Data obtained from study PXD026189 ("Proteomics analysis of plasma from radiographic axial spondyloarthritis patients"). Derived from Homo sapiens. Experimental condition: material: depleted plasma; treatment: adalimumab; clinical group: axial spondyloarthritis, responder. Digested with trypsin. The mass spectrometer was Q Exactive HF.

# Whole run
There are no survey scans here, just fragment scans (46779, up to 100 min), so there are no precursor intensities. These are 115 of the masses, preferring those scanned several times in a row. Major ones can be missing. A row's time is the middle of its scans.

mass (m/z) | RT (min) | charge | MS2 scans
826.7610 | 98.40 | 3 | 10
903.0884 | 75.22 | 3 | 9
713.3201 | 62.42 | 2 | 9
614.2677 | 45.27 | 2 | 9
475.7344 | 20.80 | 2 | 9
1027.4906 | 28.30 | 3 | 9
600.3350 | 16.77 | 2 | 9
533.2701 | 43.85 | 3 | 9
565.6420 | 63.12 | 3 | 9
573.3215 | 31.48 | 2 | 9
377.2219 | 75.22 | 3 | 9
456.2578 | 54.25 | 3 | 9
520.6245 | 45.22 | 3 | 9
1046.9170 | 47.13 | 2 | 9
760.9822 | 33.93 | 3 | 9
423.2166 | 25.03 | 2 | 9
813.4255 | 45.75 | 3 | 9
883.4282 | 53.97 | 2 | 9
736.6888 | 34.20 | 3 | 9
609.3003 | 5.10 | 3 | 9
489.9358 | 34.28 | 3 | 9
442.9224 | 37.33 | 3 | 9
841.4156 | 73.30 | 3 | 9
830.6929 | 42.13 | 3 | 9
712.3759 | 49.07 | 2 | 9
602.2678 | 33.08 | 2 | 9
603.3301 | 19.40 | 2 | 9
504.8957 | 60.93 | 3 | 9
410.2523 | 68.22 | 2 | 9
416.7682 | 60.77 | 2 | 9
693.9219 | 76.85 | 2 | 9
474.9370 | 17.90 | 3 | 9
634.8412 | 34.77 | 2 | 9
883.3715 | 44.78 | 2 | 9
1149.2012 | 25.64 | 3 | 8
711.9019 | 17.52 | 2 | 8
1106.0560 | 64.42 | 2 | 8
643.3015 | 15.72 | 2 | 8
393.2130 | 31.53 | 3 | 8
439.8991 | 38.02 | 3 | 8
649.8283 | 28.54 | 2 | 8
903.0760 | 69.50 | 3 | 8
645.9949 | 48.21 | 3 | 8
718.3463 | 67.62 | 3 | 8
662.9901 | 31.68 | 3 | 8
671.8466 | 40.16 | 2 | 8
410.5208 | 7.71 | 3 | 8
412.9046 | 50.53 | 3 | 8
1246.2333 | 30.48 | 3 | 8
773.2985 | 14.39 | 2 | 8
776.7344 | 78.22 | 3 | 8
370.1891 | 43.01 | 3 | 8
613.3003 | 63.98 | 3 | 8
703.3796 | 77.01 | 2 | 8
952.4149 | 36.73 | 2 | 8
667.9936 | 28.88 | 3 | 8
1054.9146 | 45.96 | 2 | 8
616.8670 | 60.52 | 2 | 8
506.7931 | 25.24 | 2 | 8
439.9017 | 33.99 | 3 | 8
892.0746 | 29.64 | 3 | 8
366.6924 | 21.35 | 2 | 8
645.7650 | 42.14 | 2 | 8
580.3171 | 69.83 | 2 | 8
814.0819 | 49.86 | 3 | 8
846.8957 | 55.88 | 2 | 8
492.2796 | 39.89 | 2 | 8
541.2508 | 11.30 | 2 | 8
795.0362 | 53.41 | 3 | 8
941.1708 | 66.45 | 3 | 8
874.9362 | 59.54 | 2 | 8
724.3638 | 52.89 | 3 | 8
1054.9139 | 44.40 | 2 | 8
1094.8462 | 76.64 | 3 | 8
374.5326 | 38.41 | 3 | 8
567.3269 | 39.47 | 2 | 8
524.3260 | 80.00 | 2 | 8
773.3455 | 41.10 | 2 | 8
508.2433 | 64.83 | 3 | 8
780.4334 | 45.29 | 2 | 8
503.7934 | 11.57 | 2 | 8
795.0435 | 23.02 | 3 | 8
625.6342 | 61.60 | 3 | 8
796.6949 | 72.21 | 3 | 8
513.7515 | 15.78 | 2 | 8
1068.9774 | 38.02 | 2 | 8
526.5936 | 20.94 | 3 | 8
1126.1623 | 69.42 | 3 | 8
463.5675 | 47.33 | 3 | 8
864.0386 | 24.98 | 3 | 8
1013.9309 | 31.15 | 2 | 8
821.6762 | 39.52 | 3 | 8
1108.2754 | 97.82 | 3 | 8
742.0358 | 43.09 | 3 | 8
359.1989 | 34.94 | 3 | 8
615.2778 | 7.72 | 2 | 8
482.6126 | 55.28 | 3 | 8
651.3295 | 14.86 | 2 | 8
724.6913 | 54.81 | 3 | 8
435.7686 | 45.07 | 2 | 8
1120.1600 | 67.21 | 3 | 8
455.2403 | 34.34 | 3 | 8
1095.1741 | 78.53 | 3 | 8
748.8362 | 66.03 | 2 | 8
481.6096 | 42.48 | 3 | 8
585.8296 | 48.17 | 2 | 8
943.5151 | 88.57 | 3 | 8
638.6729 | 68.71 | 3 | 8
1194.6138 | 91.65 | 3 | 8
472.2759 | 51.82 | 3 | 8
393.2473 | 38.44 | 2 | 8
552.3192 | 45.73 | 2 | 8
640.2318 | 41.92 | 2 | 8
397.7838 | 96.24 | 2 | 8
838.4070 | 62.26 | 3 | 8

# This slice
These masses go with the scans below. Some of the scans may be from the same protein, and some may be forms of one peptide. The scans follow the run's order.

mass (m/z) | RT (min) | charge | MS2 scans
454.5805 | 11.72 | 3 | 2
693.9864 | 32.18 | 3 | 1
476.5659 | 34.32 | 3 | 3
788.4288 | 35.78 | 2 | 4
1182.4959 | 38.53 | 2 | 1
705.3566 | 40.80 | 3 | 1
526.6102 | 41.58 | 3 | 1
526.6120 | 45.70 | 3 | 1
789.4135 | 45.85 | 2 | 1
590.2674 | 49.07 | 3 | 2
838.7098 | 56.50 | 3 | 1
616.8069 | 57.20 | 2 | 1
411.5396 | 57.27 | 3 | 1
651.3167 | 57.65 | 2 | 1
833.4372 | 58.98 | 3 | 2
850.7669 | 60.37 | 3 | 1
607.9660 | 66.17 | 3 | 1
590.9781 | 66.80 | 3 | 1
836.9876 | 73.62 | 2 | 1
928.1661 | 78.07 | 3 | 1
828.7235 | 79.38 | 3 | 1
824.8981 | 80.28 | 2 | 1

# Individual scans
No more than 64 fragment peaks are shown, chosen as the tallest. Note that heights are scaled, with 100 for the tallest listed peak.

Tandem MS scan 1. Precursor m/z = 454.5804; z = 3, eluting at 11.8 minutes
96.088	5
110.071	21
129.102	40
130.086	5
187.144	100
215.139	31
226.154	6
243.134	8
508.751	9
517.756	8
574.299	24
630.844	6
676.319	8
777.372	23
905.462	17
Fragment matches: 129.102 y1-H2O | 130.086 y1-NH3 | 187.144 a2 | 215.139 b2 | 243.134 IE internal | 508.751 y8-H2O²⁺ | 517.756 y8²⁺ | 574.299 y9²⁺ | 630.844 y10²⁺ | 676.319 y5 | 777.372 y6 | 905.462 y7
Interpretation: TLIEKTN[Deamidated]EERK (prob. 0.90)

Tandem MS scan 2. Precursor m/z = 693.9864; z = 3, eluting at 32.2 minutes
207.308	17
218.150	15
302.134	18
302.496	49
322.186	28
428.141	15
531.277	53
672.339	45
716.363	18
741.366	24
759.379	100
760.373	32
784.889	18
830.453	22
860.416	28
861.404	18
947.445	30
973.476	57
Fragment matches: 218.150 y2 | 302.134 SVD internal | 531.277 y5 | 672.339 b5 | 741.366 b6-H2O | 759.379 b6 | 860.416 y8 | 947.445 y9 | 973.476 b8
Interpretation: C[Carbamidomethyl]REILSVDC[Carbamidomethyl]STNNPSQ[Deamidated]AK (prob. 0.85)

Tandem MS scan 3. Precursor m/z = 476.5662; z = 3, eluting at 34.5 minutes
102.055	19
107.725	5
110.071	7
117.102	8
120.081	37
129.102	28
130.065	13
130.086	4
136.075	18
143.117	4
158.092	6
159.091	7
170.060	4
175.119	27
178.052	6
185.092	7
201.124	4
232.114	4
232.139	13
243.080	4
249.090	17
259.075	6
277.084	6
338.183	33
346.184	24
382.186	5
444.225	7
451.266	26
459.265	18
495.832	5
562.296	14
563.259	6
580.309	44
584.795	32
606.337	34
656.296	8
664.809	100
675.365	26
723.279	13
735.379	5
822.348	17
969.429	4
Fragment matches: 102.055 immonium E | 120.081 immonium F | 136.075 immonium Y | 158.092 y1-NH3 | 175.119 y1 | 232.114 a2 | 232.139 y2 | 346.184 y3 | 459.265 y4 | 563.259 NRYE internal | 584.795 y9²⁺ | 606.337 y5 | 656.296 y10-NH3²⁺ | 664.809 y10²⁺ | 735.379 y6 | 822.348 b6 | 969.429 b7
Interpretation: VC[Carbamidomethyl]NRYEFLNGR (prob. 0.99)

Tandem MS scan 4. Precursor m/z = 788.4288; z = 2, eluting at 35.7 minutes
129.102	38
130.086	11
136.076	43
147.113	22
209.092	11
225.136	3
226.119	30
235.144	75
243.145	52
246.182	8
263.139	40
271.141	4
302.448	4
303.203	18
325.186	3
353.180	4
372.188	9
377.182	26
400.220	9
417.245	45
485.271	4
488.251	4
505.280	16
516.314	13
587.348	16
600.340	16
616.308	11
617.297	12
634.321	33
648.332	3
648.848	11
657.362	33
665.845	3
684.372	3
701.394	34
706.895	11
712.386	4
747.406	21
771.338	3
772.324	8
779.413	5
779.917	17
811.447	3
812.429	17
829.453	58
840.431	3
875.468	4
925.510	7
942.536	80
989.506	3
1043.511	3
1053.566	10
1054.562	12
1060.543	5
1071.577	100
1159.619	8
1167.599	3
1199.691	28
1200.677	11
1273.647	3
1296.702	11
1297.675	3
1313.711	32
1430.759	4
Fragment matches: 129.102 y1-H2O | 130.086 y1-NH3 | 136.076 immonium Y | 147.113 y1 | 235.144 a2 | 243.145 NK internal | 246.182 y2 | 263.139 b2 | 271.141 VNG internal | 303.203 y3 | 372.188 NKE internal | 377.182 b3 | 400.220 y4-NH3 | 417.245 y4 | 485.271 NKEI internal | 488.251 b4-NH3 | 505.280 b4 | 516.314 y5 | 587.348 y6 | 600.340 y11²⁺ | 616.308 b5-H2O | 617.297 b5-NH3 | 634.321 b5 | 648.848 y12-NH3²⁺ | 657.362 y12²⁺ | 665.845 b12²⁺ | 684.372 y7-NH3 | 701.394 y7 | 706.895 y13²⁺ | 747.406 b6 | 779.917 precursor-NH3²⁺ | 812.429 y8-NH3 | 829.453 y8 | 875.468 b7 | 925.510 y9-NH3 | 942.536 y9 | 989.506 b8 | 1043.511 b9-NH3 | 1053.566 y10-H2O | 1054.562 y10-NH3 | 1060.543 b9 | 1071.577 y10 | 1159.619 b10 | 1273.647 b11 | 1296.702 y12-NH3 | 1313.711 y12
Interpretation: YVNKEIQNAVNGVK (prob. 0.99)

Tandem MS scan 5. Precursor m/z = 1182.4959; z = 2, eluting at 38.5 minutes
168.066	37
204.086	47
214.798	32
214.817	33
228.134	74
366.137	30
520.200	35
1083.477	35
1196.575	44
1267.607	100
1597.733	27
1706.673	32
Fragment matches: 228.134 b2 | 520.200 y6 | 1083.477 b10 | 1196.575 b11 | 1267.607 b12 | 1597.733 b16 | 1706.673 y18
Interpretation: VQSTELC[Carbamidomethyl]AGHLAGGTDSC[Carbamidomethyl]QGDSGG (prob. 0.90)

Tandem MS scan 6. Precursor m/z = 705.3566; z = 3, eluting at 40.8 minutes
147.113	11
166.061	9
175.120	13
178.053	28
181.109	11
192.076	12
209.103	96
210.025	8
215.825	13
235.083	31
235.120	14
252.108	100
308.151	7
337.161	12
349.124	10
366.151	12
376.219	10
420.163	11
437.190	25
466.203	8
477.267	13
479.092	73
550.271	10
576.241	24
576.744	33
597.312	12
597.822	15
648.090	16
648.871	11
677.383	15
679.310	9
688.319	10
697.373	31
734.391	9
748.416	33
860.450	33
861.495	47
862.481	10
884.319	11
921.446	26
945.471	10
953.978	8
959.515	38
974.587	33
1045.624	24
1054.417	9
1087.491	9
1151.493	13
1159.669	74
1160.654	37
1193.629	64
Fragment matches: 175.120 y1 | 181.109 a2 | 209.103 b2 | 337.161 b3 | 466.203 b4 | 597.312 y10²⁺ | 679.310 b6 | 860.450 y7 | 921.446 b8 | 959.515 y8 | 1193.629 y10
Interpretation: AHQEVNLEPHVQEIEVSR (prob. 0.90)

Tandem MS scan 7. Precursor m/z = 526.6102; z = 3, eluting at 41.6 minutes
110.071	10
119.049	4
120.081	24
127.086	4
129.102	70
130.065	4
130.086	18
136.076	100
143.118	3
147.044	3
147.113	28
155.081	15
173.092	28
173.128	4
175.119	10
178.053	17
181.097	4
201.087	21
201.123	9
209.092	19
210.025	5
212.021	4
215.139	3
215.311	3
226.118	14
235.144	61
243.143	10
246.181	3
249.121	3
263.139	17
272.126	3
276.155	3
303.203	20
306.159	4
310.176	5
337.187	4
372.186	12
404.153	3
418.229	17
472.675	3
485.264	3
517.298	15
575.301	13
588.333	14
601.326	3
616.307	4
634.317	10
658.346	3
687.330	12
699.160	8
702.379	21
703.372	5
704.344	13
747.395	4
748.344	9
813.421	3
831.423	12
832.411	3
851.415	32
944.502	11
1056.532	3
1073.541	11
Relative to scan 4, this peptide measures about 1.97 Da heavier. Recurring here: that scan's b2, b5, b6, y1, y2 and y3. Moved by the same mass, divided by the ion's charge: that scan's y8 to 831.423, y9 to 944.502, y10 to 1073.541, y11²⁺ to 601.326, y12²⁺ to 658.346.
Fragment matches: 129.102 y1-H2O | 130.086 y1-NH3 | 136.076 immonium Y | 147.113 y1 | 235.144 a2 | 243.143 NK internal | 246.181 y2 | 263.139 b2 | 272.126 VN[Deamidated]G internal | 303.203 y3 | 372.186 NKE internal | 418.229 y4 | 517.298 y5 | 588.333 y6 | 601.326 y11²⁺ | 616.307 b5-H2O | 634.317 b5 | 658.346 y12²⁺ | 702.379 y7 | 747.395 b6 | 831.423 y8 | 944.502 y9 | 1056.532 y10-NH3 | 1073.541 y10
Interpretation: YVNKEIQ[Deamidated]NAVN[Deamidated]GVK (prob. 0.85) or YVNKEIQN[Deamidated]AVN[Deamidated]GVK (prob. 0.15)

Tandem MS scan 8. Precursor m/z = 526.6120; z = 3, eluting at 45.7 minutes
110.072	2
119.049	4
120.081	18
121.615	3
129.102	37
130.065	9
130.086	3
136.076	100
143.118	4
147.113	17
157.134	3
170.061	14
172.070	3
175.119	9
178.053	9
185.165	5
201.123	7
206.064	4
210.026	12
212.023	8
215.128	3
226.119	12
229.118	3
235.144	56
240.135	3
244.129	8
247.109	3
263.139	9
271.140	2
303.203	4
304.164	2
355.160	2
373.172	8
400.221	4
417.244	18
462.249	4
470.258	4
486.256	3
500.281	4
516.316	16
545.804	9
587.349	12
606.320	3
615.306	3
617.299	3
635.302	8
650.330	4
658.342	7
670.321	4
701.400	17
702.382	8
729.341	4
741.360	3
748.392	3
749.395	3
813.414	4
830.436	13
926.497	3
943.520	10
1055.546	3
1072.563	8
The same precursor as scan 7, but 4 min later. A modification may sit on another residue here, which would move the fragments between the two sites. The peaks in common include that scan's b2, y1, y3, y7 and y12²⁺.
Fragment matches: 129.102 y1-H2O | 130.086 y1-NH3 | 136.076 immonium Y | 147.113 y1 | 172.070 NG internal | 235.144 a2 | 244.129 N[Deamidated]K internal | 263.139 b2 | 271.140 VNG internal | 303.203 y3 | 355.160 N[Deamidated]KE-H2O internal | 373.172 N[Deamidated]KE internal | 400.221 y4-NH3 | 417.244 y4 | 486.256 N[Deamidated]KEI internal | 516.316 y5 | 587.349 y6 | 617.299 b5-H2O | 635.302 b5 | 658.342 y12²⁺ | 702.382 y7 | 748.392 b6 | 813.414 y8-NH3 | 830.436 y8 | 926.497 y9-NH3 | 943.520 y9 | 1055.546 y10-NH3 | 1072.563 y10
Interpretation: YVN[Deamidated]KEIQN[Deamidated]AVNGVK (prob. 0.70) or YVN[Deamidated]KEIQ[Deamidated]NAVNGVK (prob. 0.25)

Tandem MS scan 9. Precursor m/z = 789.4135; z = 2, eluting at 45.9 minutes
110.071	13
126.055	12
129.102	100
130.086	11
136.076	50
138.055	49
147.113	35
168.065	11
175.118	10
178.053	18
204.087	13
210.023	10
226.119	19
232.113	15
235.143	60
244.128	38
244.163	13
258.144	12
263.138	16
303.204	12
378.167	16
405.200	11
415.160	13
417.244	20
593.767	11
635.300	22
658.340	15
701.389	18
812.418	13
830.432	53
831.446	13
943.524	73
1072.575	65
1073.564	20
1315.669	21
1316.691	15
Same neutral mass as scan 7, at another charge, but 4 min later. A modification may sit on another residue here, which would move the fragments between the two sites. Recurring here: scan 7's b2, y1, y3 and y12²⁺.
Fragment matches: 129.102 y1-H2O | 130.086 y1-NH3 | 136.076 immonium Y | 147.113 y1 | 235.143 a2 | 244.128 N[Deamidated]K internal | 258.144 KE internal | 263.138 b2 | 303.204 y3 | 378.167 b3 | 417.244 y4 | 635.300 b5 | 658.340 y12²⁺ | 701.389 y7 | 830.432 y8 | 943.524 y9 | 1072.575 y10 | 1315.669 y12
Interpretation: YVN[Deamidated]KEIQ[Deamidated]NAVNGVK (prob. 0.95)

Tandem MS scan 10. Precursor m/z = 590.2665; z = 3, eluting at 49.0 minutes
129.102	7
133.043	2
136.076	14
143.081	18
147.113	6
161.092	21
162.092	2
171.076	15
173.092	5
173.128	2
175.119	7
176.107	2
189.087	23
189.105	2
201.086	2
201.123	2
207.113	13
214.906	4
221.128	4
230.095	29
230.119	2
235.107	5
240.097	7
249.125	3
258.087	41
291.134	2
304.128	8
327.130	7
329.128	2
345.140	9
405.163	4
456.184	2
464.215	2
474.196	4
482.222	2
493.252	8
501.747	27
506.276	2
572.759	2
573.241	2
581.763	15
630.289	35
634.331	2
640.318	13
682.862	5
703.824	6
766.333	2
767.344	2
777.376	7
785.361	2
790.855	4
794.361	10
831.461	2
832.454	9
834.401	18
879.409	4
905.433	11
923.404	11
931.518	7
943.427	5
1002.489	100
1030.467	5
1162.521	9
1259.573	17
Fragment matches: 133.043 immonium C(cam) | 161.092 a2 | 171.076 b2-H2O | 175.119 y1 | 189.087 b2 | 207.113 SF-CO internal | 235.107 SF internal | 329.128 C[Carbamidomethyl]PA internal | 345.140 b4-H2O | 493.252 y4 | 501.747 y9²⁺ | 581.763 y10²⁺ | 630.289 y11²⁺ | 640.318 y5 | 703.824 y12²⁺ | 777.376 y6 | 790.855 y14²⁺ | 834.401 y7 | 905.433 y8 | 1002.489 y9 | 1162.521 y10 | 1259.573 y11
Interpretation: STSSFPC[Carbamidomethyl]PAGHFNGFR (prob. 0.99)

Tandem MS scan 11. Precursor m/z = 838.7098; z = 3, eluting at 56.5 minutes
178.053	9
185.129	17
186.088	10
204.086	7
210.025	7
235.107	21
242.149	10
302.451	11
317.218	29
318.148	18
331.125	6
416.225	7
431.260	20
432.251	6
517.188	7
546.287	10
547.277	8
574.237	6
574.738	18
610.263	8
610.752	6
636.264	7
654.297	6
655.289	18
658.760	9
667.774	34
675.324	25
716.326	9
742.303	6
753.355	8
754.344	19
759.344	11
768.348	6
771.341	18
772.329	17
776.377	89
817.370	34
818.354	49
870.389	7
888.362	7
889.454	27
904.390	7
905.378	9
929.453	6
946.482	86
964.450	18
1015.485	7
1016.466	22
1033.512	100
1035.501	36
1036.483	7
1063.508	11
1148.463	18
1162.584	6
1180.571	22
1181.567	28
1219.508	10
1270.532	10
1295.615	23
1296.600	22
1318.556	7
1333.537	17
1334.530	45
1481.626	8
Fragment matches: 186.088 NA internal | 235.107 AY internal | 317.218 y3 | 318.148 b3 | 331.125 SEN internal | 431.260 y4 | 546.287 y5 | 574.738 b10²⁺ | 610.263 b11²⁺ | 655.289 b6 | 658.760 b12-H2O²⁺ | 667.774 b12²⁺ | 675.324 y6 | 759.344 y7-NH3 | 776.377 y7 | 817.370 precursor-CH4SO³⁺ | 818.354 b7 | 888.362 b8-NH3 | 889.454 y8 | 905.378 b8 | 929.453 y9-NH3 | 946.482 y9 | 1033.512 y10 | 1148.463 b10 | 1162.584 y11-H2O | 1180.571 y11 | 1181.567 y11 isotope | 1219.508 b11 | 1270.532 b12-CH4SO | 1295.615 y12 | 1334.530 b12
Interpretation: M[Oxidation]GIQ[Deamidated]HAYSENADFSGLTEDNGLK (prob. 0.85) or M[Oxidation]GIQHAYSEN[Deamidated]ADFSGLTEDNGLK (prob. 0.10)

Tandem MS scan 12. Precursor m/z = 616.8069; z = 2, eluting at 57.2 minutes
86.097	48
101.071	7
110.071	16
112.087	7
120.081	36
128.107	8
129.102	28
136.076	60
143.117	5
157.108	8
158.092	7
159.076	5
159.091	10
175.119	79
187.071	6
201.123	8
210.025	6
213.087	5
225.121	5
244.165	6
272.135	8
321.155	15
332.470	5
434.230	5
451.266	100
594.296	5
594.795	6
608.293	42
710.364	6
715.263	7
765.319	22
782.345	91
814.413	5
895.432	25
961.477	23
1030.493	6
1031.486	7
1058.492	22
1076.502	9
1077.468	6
Fragment matches: 86.097 immonium L/I | 112.087 immonium R-NH3 | 120.081 immonium F | 136.076 immonium Y | 157.108 y1-H2O | 158.092 y1-NH3 | 175.119 y1 | 272.135 b2 | 321.155 y2-NH3 | 451.266 y3 | 608.293 precursor-NH3²⁺ | 765.319 b6-NH3 | 782.345 b6 | 814.413 y6 | 895.432 b7 | 961.477 y7 | 1030.493 a8 | 1058.492 b8 | 1076.502 y8
Interpretation: RDFTFDLYR (prob. 0.99)

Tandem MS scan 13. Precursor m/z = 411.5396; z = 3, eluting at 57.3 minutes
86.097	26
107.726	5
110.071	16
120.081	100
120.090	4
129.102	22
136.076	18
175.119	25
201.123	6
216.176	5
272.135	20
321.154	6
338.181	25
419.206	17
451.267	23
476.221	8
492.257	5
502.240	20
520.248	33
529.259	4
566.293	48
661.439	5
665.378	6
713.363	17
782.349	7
The same neutral mass as scan 12, in a different charge state and at about the same time. The peaks in common include that scan's b2, b6, y1 and y3.
Fragment matches: 86.097 immonium L/I | 120.081 immonium F | 136.076 immonium Y | 175.119 y1 | 272.135 b2 | 321.154 y2-NH3 | 338.181 y2 | 419.206 b3 | 451.267 y3 | 492.257 a4 | 502.240 b4-H2O | 520.248 b4 | 566.293 y4 | 713.363 y5 | 782.349 b6
Interpretation: RDFTFDLYR (prob. 0.99)

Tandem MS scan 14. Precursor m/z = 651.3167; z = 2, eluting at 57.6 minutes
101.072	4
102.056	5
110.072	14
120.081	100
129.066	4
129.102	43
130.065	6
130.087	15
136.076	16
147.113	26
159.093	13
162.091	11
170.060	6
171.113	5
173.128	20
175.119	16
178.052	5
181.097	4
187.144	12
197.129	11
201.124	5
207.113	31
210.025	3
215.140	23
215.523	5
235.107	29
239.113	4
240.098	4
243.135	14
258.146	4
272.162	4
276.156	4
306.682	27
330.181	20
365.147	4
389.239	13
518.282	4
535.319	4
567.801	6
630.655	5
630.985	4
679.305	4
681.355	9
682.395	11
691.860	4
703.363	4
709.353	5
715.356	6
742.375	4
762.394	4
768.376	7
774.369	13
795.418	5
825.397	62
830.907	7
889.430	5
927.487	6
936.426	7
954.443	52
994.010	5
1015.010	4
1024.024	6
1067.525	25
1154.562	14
Fragment matches: 102.056 immonium E | 120.081 immonium F | 129.102 y1-H2O | 130.087 y1-NH3 | 136.076 immonium Y | 147.113 y1 | 173.128 SI-CO internal | 201.124 SI internal | 207.113 a2 | 215.140 IE-CO internal | 235.107 b2 | 243.135 IE internal | 258.146 y2-H2O | 276.156 y2 | 330.181 b3-H2O | 389.239 y3 | 518.282 y4 | 768.376 y6 | 825.397 y7 | 936.426 y8-H2O | 954.443 y8 | 1067.525 y9 | 1154.562 y10
Interpretation: FSIEGSYQ[Deamidated]LEK (prob. 0.99)

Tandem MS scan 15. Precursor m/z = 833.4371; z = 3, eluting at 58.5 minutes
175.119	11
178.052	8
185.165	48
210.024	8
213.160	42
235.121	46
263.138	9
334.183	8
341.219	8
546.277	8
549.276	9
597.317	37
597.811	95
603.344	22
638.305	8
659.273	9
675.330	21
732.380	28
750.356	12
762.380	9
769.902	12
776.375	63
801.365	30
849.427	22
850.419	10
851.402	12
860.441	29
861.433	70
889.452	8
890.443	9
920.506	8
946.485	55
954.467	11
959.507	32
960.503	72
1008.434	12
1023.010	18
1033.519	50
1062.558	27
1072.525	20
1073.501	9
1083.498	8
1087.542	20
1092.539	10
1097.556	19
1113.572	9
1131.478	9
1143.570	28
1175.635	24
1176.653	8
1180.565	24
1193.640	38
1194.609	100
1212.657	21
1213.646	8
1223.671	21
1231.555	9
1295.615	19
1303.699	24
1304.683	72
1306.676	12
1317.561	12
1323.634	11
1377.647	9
Fragment matches: 175.119 y1 | 185.165 a2 | 213.160 b2 | 235.121 PH internal | 549.276 y9²⁺ | 597.811 y10²⁺ | 603.344 y5 | 732.380 y6 | 769.902 b14²⁺ | 776.375 y13²⁺ | 861.433 y7 | 890.443 y15²⁺ | 954.467 y16²⁺ | 960.503 y8 | 1023.010 y17²⁺ | 1062.558 b10 | 1097.556 y9 | 1143.570 y20²⁺ | 1175.635 b11 | 1194.609 y10 | 1304.683 b12 | 1323.634 y11
Interpretation: VILGAHQEVN[Deamidated]LEPHVQ[Deamidated]EIEVSR (prob. 0.80) or VILGAHQ[Deamidated]EVNLEPHVQ[Deamidated]EIEVSR (prob. 0.15)

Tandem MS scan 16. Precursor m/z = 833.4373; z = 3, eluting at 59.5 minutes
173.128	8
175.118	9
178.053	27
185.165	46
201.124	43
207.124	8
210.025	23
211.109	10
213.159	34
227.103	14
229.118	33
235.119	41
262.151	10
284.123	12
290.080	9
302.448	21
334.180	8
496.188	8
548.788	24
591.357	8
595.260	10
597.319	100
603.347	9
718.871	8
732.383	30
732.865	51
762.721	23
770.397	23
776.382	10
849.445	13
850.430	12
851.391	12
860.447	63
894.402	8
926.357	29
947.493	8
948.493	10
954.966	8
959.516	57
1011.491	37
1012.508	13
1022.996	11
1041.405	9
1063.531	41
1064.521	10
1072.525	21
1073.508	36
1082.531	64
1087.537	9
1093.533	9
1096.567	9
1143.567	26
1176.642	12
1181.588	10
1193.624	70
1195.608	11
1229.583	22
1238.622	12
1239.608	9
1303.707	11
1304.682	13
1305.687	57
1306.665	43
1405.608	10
Compared with scan 6, this peptide measures about 384.24 Da heavier. Shared peaks include that scan's y1, y7, y8, y10 and y10²⁺. Shifted by that mass: that scan's b6 to 1063.531 (b10 here), b8 to 1305.687 (b12 here).
Fragment matches: 175.118 y1 | 185.165 a2 | 201.124 EV-CO internal | 207.124 PH-CO internal | 211.109 EV-H2O internal | 213.159 b2 | 227.103 EP internal | 229.118 EV internal | 235.119 PH internal | 262.151 y2 | 548.788 y9²⁺ | 591.357 b6 | 597.319 y10²⁺ | 603.347 y5 | 732.383 y6 | 770.397 b14²⁺ | 849.445 b8 | 860.447 y7 | 948.493 b17²⁺ | 959.516 y8 | 1022.996 y17²⁺ | 1063.531 b10 | 1096.567 y9 | 1143.567 y20²⁺ | 1176.642 b11 | 1193.624 y10 | 1304.682 y11-H2O | 1305.687 b12
Interpretation: VILGAHQ[Deamidated]EVN[Deamidated]LEPHVQEIEVSR (prob. 0.95)

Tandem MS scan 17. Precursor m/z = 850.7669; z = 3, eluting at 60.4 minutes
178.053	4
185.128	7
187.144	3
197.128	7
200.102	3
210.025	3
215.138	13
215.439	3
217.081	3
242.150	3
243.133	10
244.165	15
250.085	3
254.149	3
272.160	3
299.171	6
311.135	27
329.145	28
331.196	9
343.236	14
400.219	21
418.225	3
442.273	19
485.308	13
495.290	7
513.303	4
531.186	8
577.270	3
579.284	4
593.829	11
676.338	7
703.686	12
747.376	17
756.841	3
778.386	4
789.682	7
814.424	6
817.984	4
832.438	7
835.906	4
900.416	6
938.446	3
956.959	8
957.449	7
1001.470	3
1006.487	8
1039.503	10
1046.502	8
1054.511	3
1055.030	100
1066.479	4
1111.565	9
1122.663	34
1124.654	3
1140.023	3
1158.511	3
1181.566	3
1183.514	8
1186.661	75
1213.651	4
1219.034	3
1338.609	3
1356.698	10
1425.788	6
Fragment matches: 311.135 b3-H2O | 329.145 b3 | 778.386 y12²⁺ | 835.906 y13²⁺ | 900.416 y14²⁺ | 956.959 y15²⁺ | 1006.487 y16²⁺ | 1046.502 b17²⁺ | 1055.030 y17²⁺ | 1111.565 y18²⁺
Interpretation: EAQLPVIEN[Deamidated]KVC[Carbamidomethyl]NRYEFLNGR (prob. 0.80) or EAQLPVIENKVC[Carbamidomethyl]N[Deamidated]RYEFLNGR (prob. 0.05)

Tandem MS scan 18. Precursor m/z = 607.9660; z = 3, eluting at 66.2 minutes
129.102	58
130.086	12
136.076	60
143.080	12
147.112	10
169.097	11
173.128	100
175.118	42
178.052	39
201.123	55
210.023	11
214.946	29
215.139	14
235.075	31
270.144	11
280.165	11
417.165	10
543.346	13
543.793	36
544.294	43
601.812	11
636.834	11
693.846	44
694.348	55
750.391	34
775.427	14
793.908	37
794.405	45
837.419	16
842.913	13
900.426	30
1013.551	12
Fragment matches: 136.076 immonium Y | 175.118 y1 | 235.075 b2 | 543.793 y8²⁺ | 544.294 y8²⁺ isotope | 636.834 y10²⁺ | 693.846 y11²⁺ | 694.348 y11²⁺ isotope | 750.391 y12²⁺ | 793.908 y13²⁺ | 794.405 y13²⁺ isotope | 837.419 y14²⁺
Interpretation: M[Oxidation]SSINADFAFNLYRR as its M+1 isotope (prob. 0.99)

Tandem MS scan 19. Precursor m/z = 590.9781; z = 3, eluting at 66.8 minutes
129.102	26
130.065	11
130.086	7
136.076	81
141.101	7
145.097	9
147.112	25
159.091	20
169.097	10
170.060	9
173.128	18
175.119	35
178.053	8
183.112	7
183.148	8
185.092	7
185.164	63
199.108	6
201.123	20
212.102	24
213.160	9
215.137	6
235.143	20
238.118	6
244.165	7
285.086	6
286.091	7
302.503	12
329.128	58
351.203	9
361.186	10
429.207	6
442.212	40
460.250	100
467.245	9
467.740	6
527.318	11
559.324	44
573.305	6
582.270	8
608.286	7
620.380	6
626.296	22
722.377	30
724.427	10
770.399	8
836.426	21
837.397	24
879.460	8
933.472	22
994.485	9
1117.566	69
Fragment matches: 136.076 immonium Y | 141.101 PA-CO internal | 169.097 PA internal | 175.119 y1 | 185.092 PS internal | 185.164 a2 | 212.102 PN internal | 213.160 b2 | 329.128 PAC[Carbamidomethyl] internal | 361.186 y3 | 442.212 IPAC[Carbamidomethyl] internal | 460.250 y4 | 467.245 y8²⁺ | 559.324 y5 | 573.305 PNYVV internal | 626.296 PAC[Carbamidomethyl]LPS internal | 722.377 y6 | 836.426 y7 | 933.472 y8 | 1117.566 y10
Interpretation: VIPAC[Carbamidomethyl]LPSPNYVVADR (prob. 0.99)

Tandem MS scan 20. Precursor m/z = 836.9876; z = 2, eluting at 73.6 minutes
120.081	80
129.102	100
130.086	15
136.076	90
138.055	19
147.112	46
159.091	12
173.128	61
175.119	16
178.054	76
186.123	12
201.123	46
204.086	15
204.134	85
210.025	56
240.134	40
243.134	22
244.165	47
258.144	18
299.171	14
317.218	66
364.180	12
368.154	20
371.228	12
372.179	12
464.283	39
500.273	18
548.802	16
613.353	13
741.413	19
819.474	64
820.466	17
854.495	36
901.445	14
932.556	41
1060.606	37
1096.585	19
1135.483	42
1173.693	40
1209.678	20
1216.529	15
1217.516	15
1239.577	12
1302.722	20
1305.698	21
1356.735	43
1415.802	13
Fragment matches: 120.081 immonium F | 129.102 y1-H2O | 130.086 y1-NH3 | 147.112 y1 | 186.123 y2-H2O | 204.134 y2 | 240.134 b2-H2O | 243.134 EL internal | 258.144 b2 | 299.171 QIG internal | 317.218 y3 | 371.228 b3 | 464.283 y4 | 500.273 b4 | 548.802 b10²⁺ | 613.353 b5 | 741.413 b6 | 819.474 y8 | 854.495 b7 | 932.556 y9 | 1060.606 y10 | 1096.585 b10 | 1173.693 y11 | 1209.678 b11 | 1302.722 y12 | 1356.735 b12 | 1415.802 y13
Interpretation: KELELQIGNALFIGK (prob. 0.99)

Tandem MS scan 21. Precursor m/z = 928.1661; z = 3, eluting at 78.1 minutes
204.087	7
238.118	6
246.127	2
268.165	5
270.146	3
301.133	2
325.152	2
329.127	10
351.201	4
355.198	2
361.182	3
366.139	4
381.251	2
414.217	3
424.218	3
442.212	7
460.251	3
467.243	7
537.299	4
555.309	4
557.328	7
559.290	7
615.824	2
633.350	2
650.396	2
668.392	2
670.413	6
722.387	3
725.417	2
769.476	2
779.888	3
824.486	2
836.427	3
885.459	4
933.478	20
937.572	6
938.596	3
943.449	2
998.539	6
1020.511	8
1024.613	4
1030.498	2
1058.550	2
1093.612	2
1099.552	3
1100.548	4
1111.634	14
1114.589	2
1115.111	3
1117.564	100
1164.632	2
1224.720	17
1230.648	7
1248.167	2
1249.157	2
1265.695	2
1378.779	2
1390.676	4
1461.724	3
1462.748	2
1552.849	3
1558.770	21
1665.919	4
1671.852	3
Against scan 19, this peptide measures about 1011.56 Da heavier. Shared peaks include scan 19's y3, y4, y6, y7, y8, y8²⁺ and y10. Moved by the same mass: scan 19's b2 to 1224.720 (b12 here).
Fragment matches: 268.165 PAV internal | 270.146 b3-H2O | 329.127 PAC[Carbamidomethyl] internal | 355.198 SPAV internal | 361.182 y3 | 381.251 PAVI internal | 442.212 IPAC[Carbamidomethyl] internal | 460.251 y4 | 467.243 y8²⁺ | 537.299 b6-H2O | 555.309 b6 | 559.290 y10²⁺ | 615.824 y11²⁺ | 668.392 b7 | 722.387 y6 | 779.888 y14²⁺ | 836.427 y7 | 933.478 y8 | 1020.511 y9 | 1099.552 y10-H2O | 1100.548 y10-NH3 | 1111.634 b11 | 1114.589 y20²⁺ | 1117.564 y10 | 1224.720 b12 | 1230.648 y11 | 1248.167 y23²⁺ | 1390.676 y12 | 1461.724 y13 | 1552.849 b15 | 1558.770 y14 | 1665.919 b16 | 1671.852 y15
Interpretation: LSSPAVITDKVIPAC[Carbamidomethyl]LPSPNYVVADR (prob. 0.99)

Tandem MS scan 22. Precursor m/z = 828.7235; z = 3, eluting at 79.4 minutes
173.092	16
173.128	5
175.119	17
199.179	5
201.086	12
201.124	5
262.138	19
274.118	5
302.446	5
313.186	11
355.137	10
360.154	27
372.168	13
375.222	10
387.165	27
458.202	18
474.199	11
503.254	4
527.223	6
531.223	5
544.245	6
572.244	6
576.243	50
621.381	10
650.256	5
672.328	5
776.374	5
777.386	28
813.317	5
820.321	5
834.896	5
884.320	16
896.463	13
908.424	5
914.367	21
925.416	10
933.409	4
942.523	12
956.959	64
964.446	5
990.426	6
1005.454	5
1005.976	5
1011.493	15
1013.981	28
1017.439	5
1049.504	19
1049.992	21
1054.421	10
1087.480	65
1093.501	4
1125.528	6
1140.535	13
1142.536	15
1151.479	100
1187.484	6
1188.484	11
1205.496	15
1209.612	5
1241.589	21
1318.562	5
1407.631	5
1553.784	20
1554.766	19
Fragment matches: 173.092 a2 | 201.086 b2 | 262.138 y2 | 313.186 PSK internal | 360.154 PFD internal | 372.168 WAN internal | 375.222 y3 | 387.165 b3 | 458.202 b4 | 474.199 NPFD internal | 544.245 a5 | 572.244 b5 | 672.328 PFDPSK internal | 777.386 y14²⁺ | 834.896 y15²⁺ | 896.463 y8 | 908.424 y16²⁺ | 914.367 b8-NH3 | 956.959 y17²⁺ | 1011.493 y9 | 1013.981 y18²⁺ | 1049.504 y19²⁺ | 1140.535 y10 | 1142.536 y20²⁺ | 1241.589 y11
Interpretation: AQ[Deamidated]WANPFDPSKTEDSSSFLIDK (prob. 0.98)

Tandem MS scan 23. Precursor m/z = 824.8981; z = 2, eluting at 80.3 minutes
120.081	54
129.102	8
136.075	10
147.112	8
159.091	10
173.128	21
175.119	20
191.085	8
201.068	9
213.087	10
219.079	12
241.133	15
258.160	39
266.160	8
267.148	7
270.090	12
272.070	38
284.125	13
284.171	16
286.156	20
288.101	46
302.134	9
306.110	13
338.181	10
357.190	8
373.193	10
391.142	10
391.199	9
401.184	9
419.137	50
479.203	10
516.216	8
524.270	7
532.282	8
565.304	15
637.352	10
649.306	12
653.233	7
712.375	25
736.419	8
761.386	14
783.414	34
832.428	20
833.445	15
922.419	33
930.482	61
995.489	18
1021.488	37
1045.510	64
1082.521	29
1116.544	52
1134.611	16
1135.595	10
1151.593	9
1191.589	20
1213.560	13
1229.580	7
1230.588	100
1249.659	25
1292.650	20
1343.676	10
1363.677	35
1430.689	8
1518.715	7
Fragment matches: 120.081 immonium F | 136.075 immonium Y | 175.119 y1 | 191.085 a2 | 201.068 b2-H2O | 219.079 b2 | 288.101 b3-H2O | 306.110 b3 | 338.181 y2 | 391.199 NLY internal | 401.184 b4-H2O | 516.216 b5-NH3 | 565.304 y4 | 712.375 y5 | 783.414 y6 | 930.482 y7 | 1045.510 y8 | 1116.544 y9 | 1213.560 y10-NH3 | 1230.588 y10 | 1343.676 y11 | 1430.689 y12
Interpretation: MSSINADFAFNLYR (prob. 0.90)
Probably co-isolated: ETAVDGELVVLYDVK (2+), giving 147.112 y1 | 302.134 b3 | 524.270 y4 | 637.352 y5 | 736.419 y6 | 1249.659 y11

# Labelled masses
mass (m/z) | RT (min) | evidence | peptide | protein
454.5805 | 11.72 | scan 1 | TLIEKTN[Deamidated]EERK | CLU
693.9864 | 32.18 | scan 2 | C[Carbamidomethyl]REILSVDC[Carbamidomethyl]STNNPSQ[Deamidated]AK | CLU
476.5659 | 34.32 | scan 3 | VC[Carbamidomethyl]NRYEFLNGR | PLG
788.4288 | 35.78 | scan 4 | YVNKEIQNAVNGVK | CLU
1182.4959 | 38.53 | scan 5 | VQSTELC[Carbamidomethyl]AGHLAGGTDSC[Carbamidomethyl]QGDSGG | PLG
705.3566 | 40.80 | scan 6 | AHQEVNLEPHVQEIEVSR | PLG
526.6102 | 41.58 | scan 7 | YVNKEIQ[Deamidated]NAVN[Deamidated]GVK (site uncertain) | CLU
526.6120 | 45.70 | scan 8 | YVN[Deamidated]KEIQN[Deamidated]AVNGVK (site uncertain) | CLU
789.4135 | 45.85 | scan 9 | YVN[Deamidated]KEIQ[Deamidated]NAVNGVK | CLU
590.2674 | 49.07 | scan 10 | STSSFPC[Carbamidomethyl]PAGHFNGFR | LGALS3BP
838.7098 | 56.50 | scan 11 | M[Oxidation]GIQ[Deamidated]HAYSENADFSGLTEDNGLK (site uncertain) | SERPINA7
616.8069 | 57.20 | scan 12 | RDFTFDLYR | SERPINA5
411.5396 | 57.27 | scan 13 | RDFTFDLYR | SERPINA5
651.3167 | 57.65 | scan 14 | FSIEGSYQ[Deamidated]LEK | SERPINA5
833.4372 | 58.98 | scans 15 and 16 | VILGAHQ[Deamidated]EVN[Deamidated]LEPHVQEIEVSR | PLG
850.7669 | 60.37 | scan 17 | EAQLPVIEN[Deamidated]KVC[Carbamidomethyl]NRYEFLNGR (site uncertain) | PLG
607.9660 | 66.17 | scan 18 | M[Oxidation]SSINADFAFNLYRR as its M+1 isotope | SERPINA7
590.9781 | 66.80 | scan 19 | VIPAC[Carbamidomethyl]LPSPNYVVADR | PLG
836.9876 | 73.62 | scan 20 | KELELQIGNALFIGK | SERPINA7
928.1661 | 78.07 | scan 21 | LSSPAVITDKVIPAC[Carbamidomethyl]LPSPNYVVADR | PLG
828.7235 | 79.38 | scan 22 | AQ[Deamidated]WANPFDPSKTEDSSSFLIDK | SERPINA7
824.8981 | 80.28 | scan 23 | MSSINADFAFNLYR | SERPINA7

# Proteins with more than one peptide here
- Scans 1, 2, 4, 7, 8 and 9: 3 peptides of Clusterin (CLU, P10909). These scans cover residues 41-54, 58-68 and 305-322 of its 449 residues.
- Scans 3, 5, 6, 15, 16, 17, 19 and 21: 7 peptides of Plasminogen (PLG, P00747). These scans cover residues 635-656, 671-696 and 718-762 of its 810 residues.
- Scans 11, 18, 20, 22 and 23: 5 peptides of Thyroxine-binding globulin (SERPINA7, P05543). These scans cover residues 42-56, 124-138, 208-229 and 323-345 of its 415 residues.
- Scans 12, 13 and 14: 2 peptides of Plasma serine protease inhibitor (SERPINA5, P05154). These scans cover residues 46-54 and 306-316 of its 406 residues.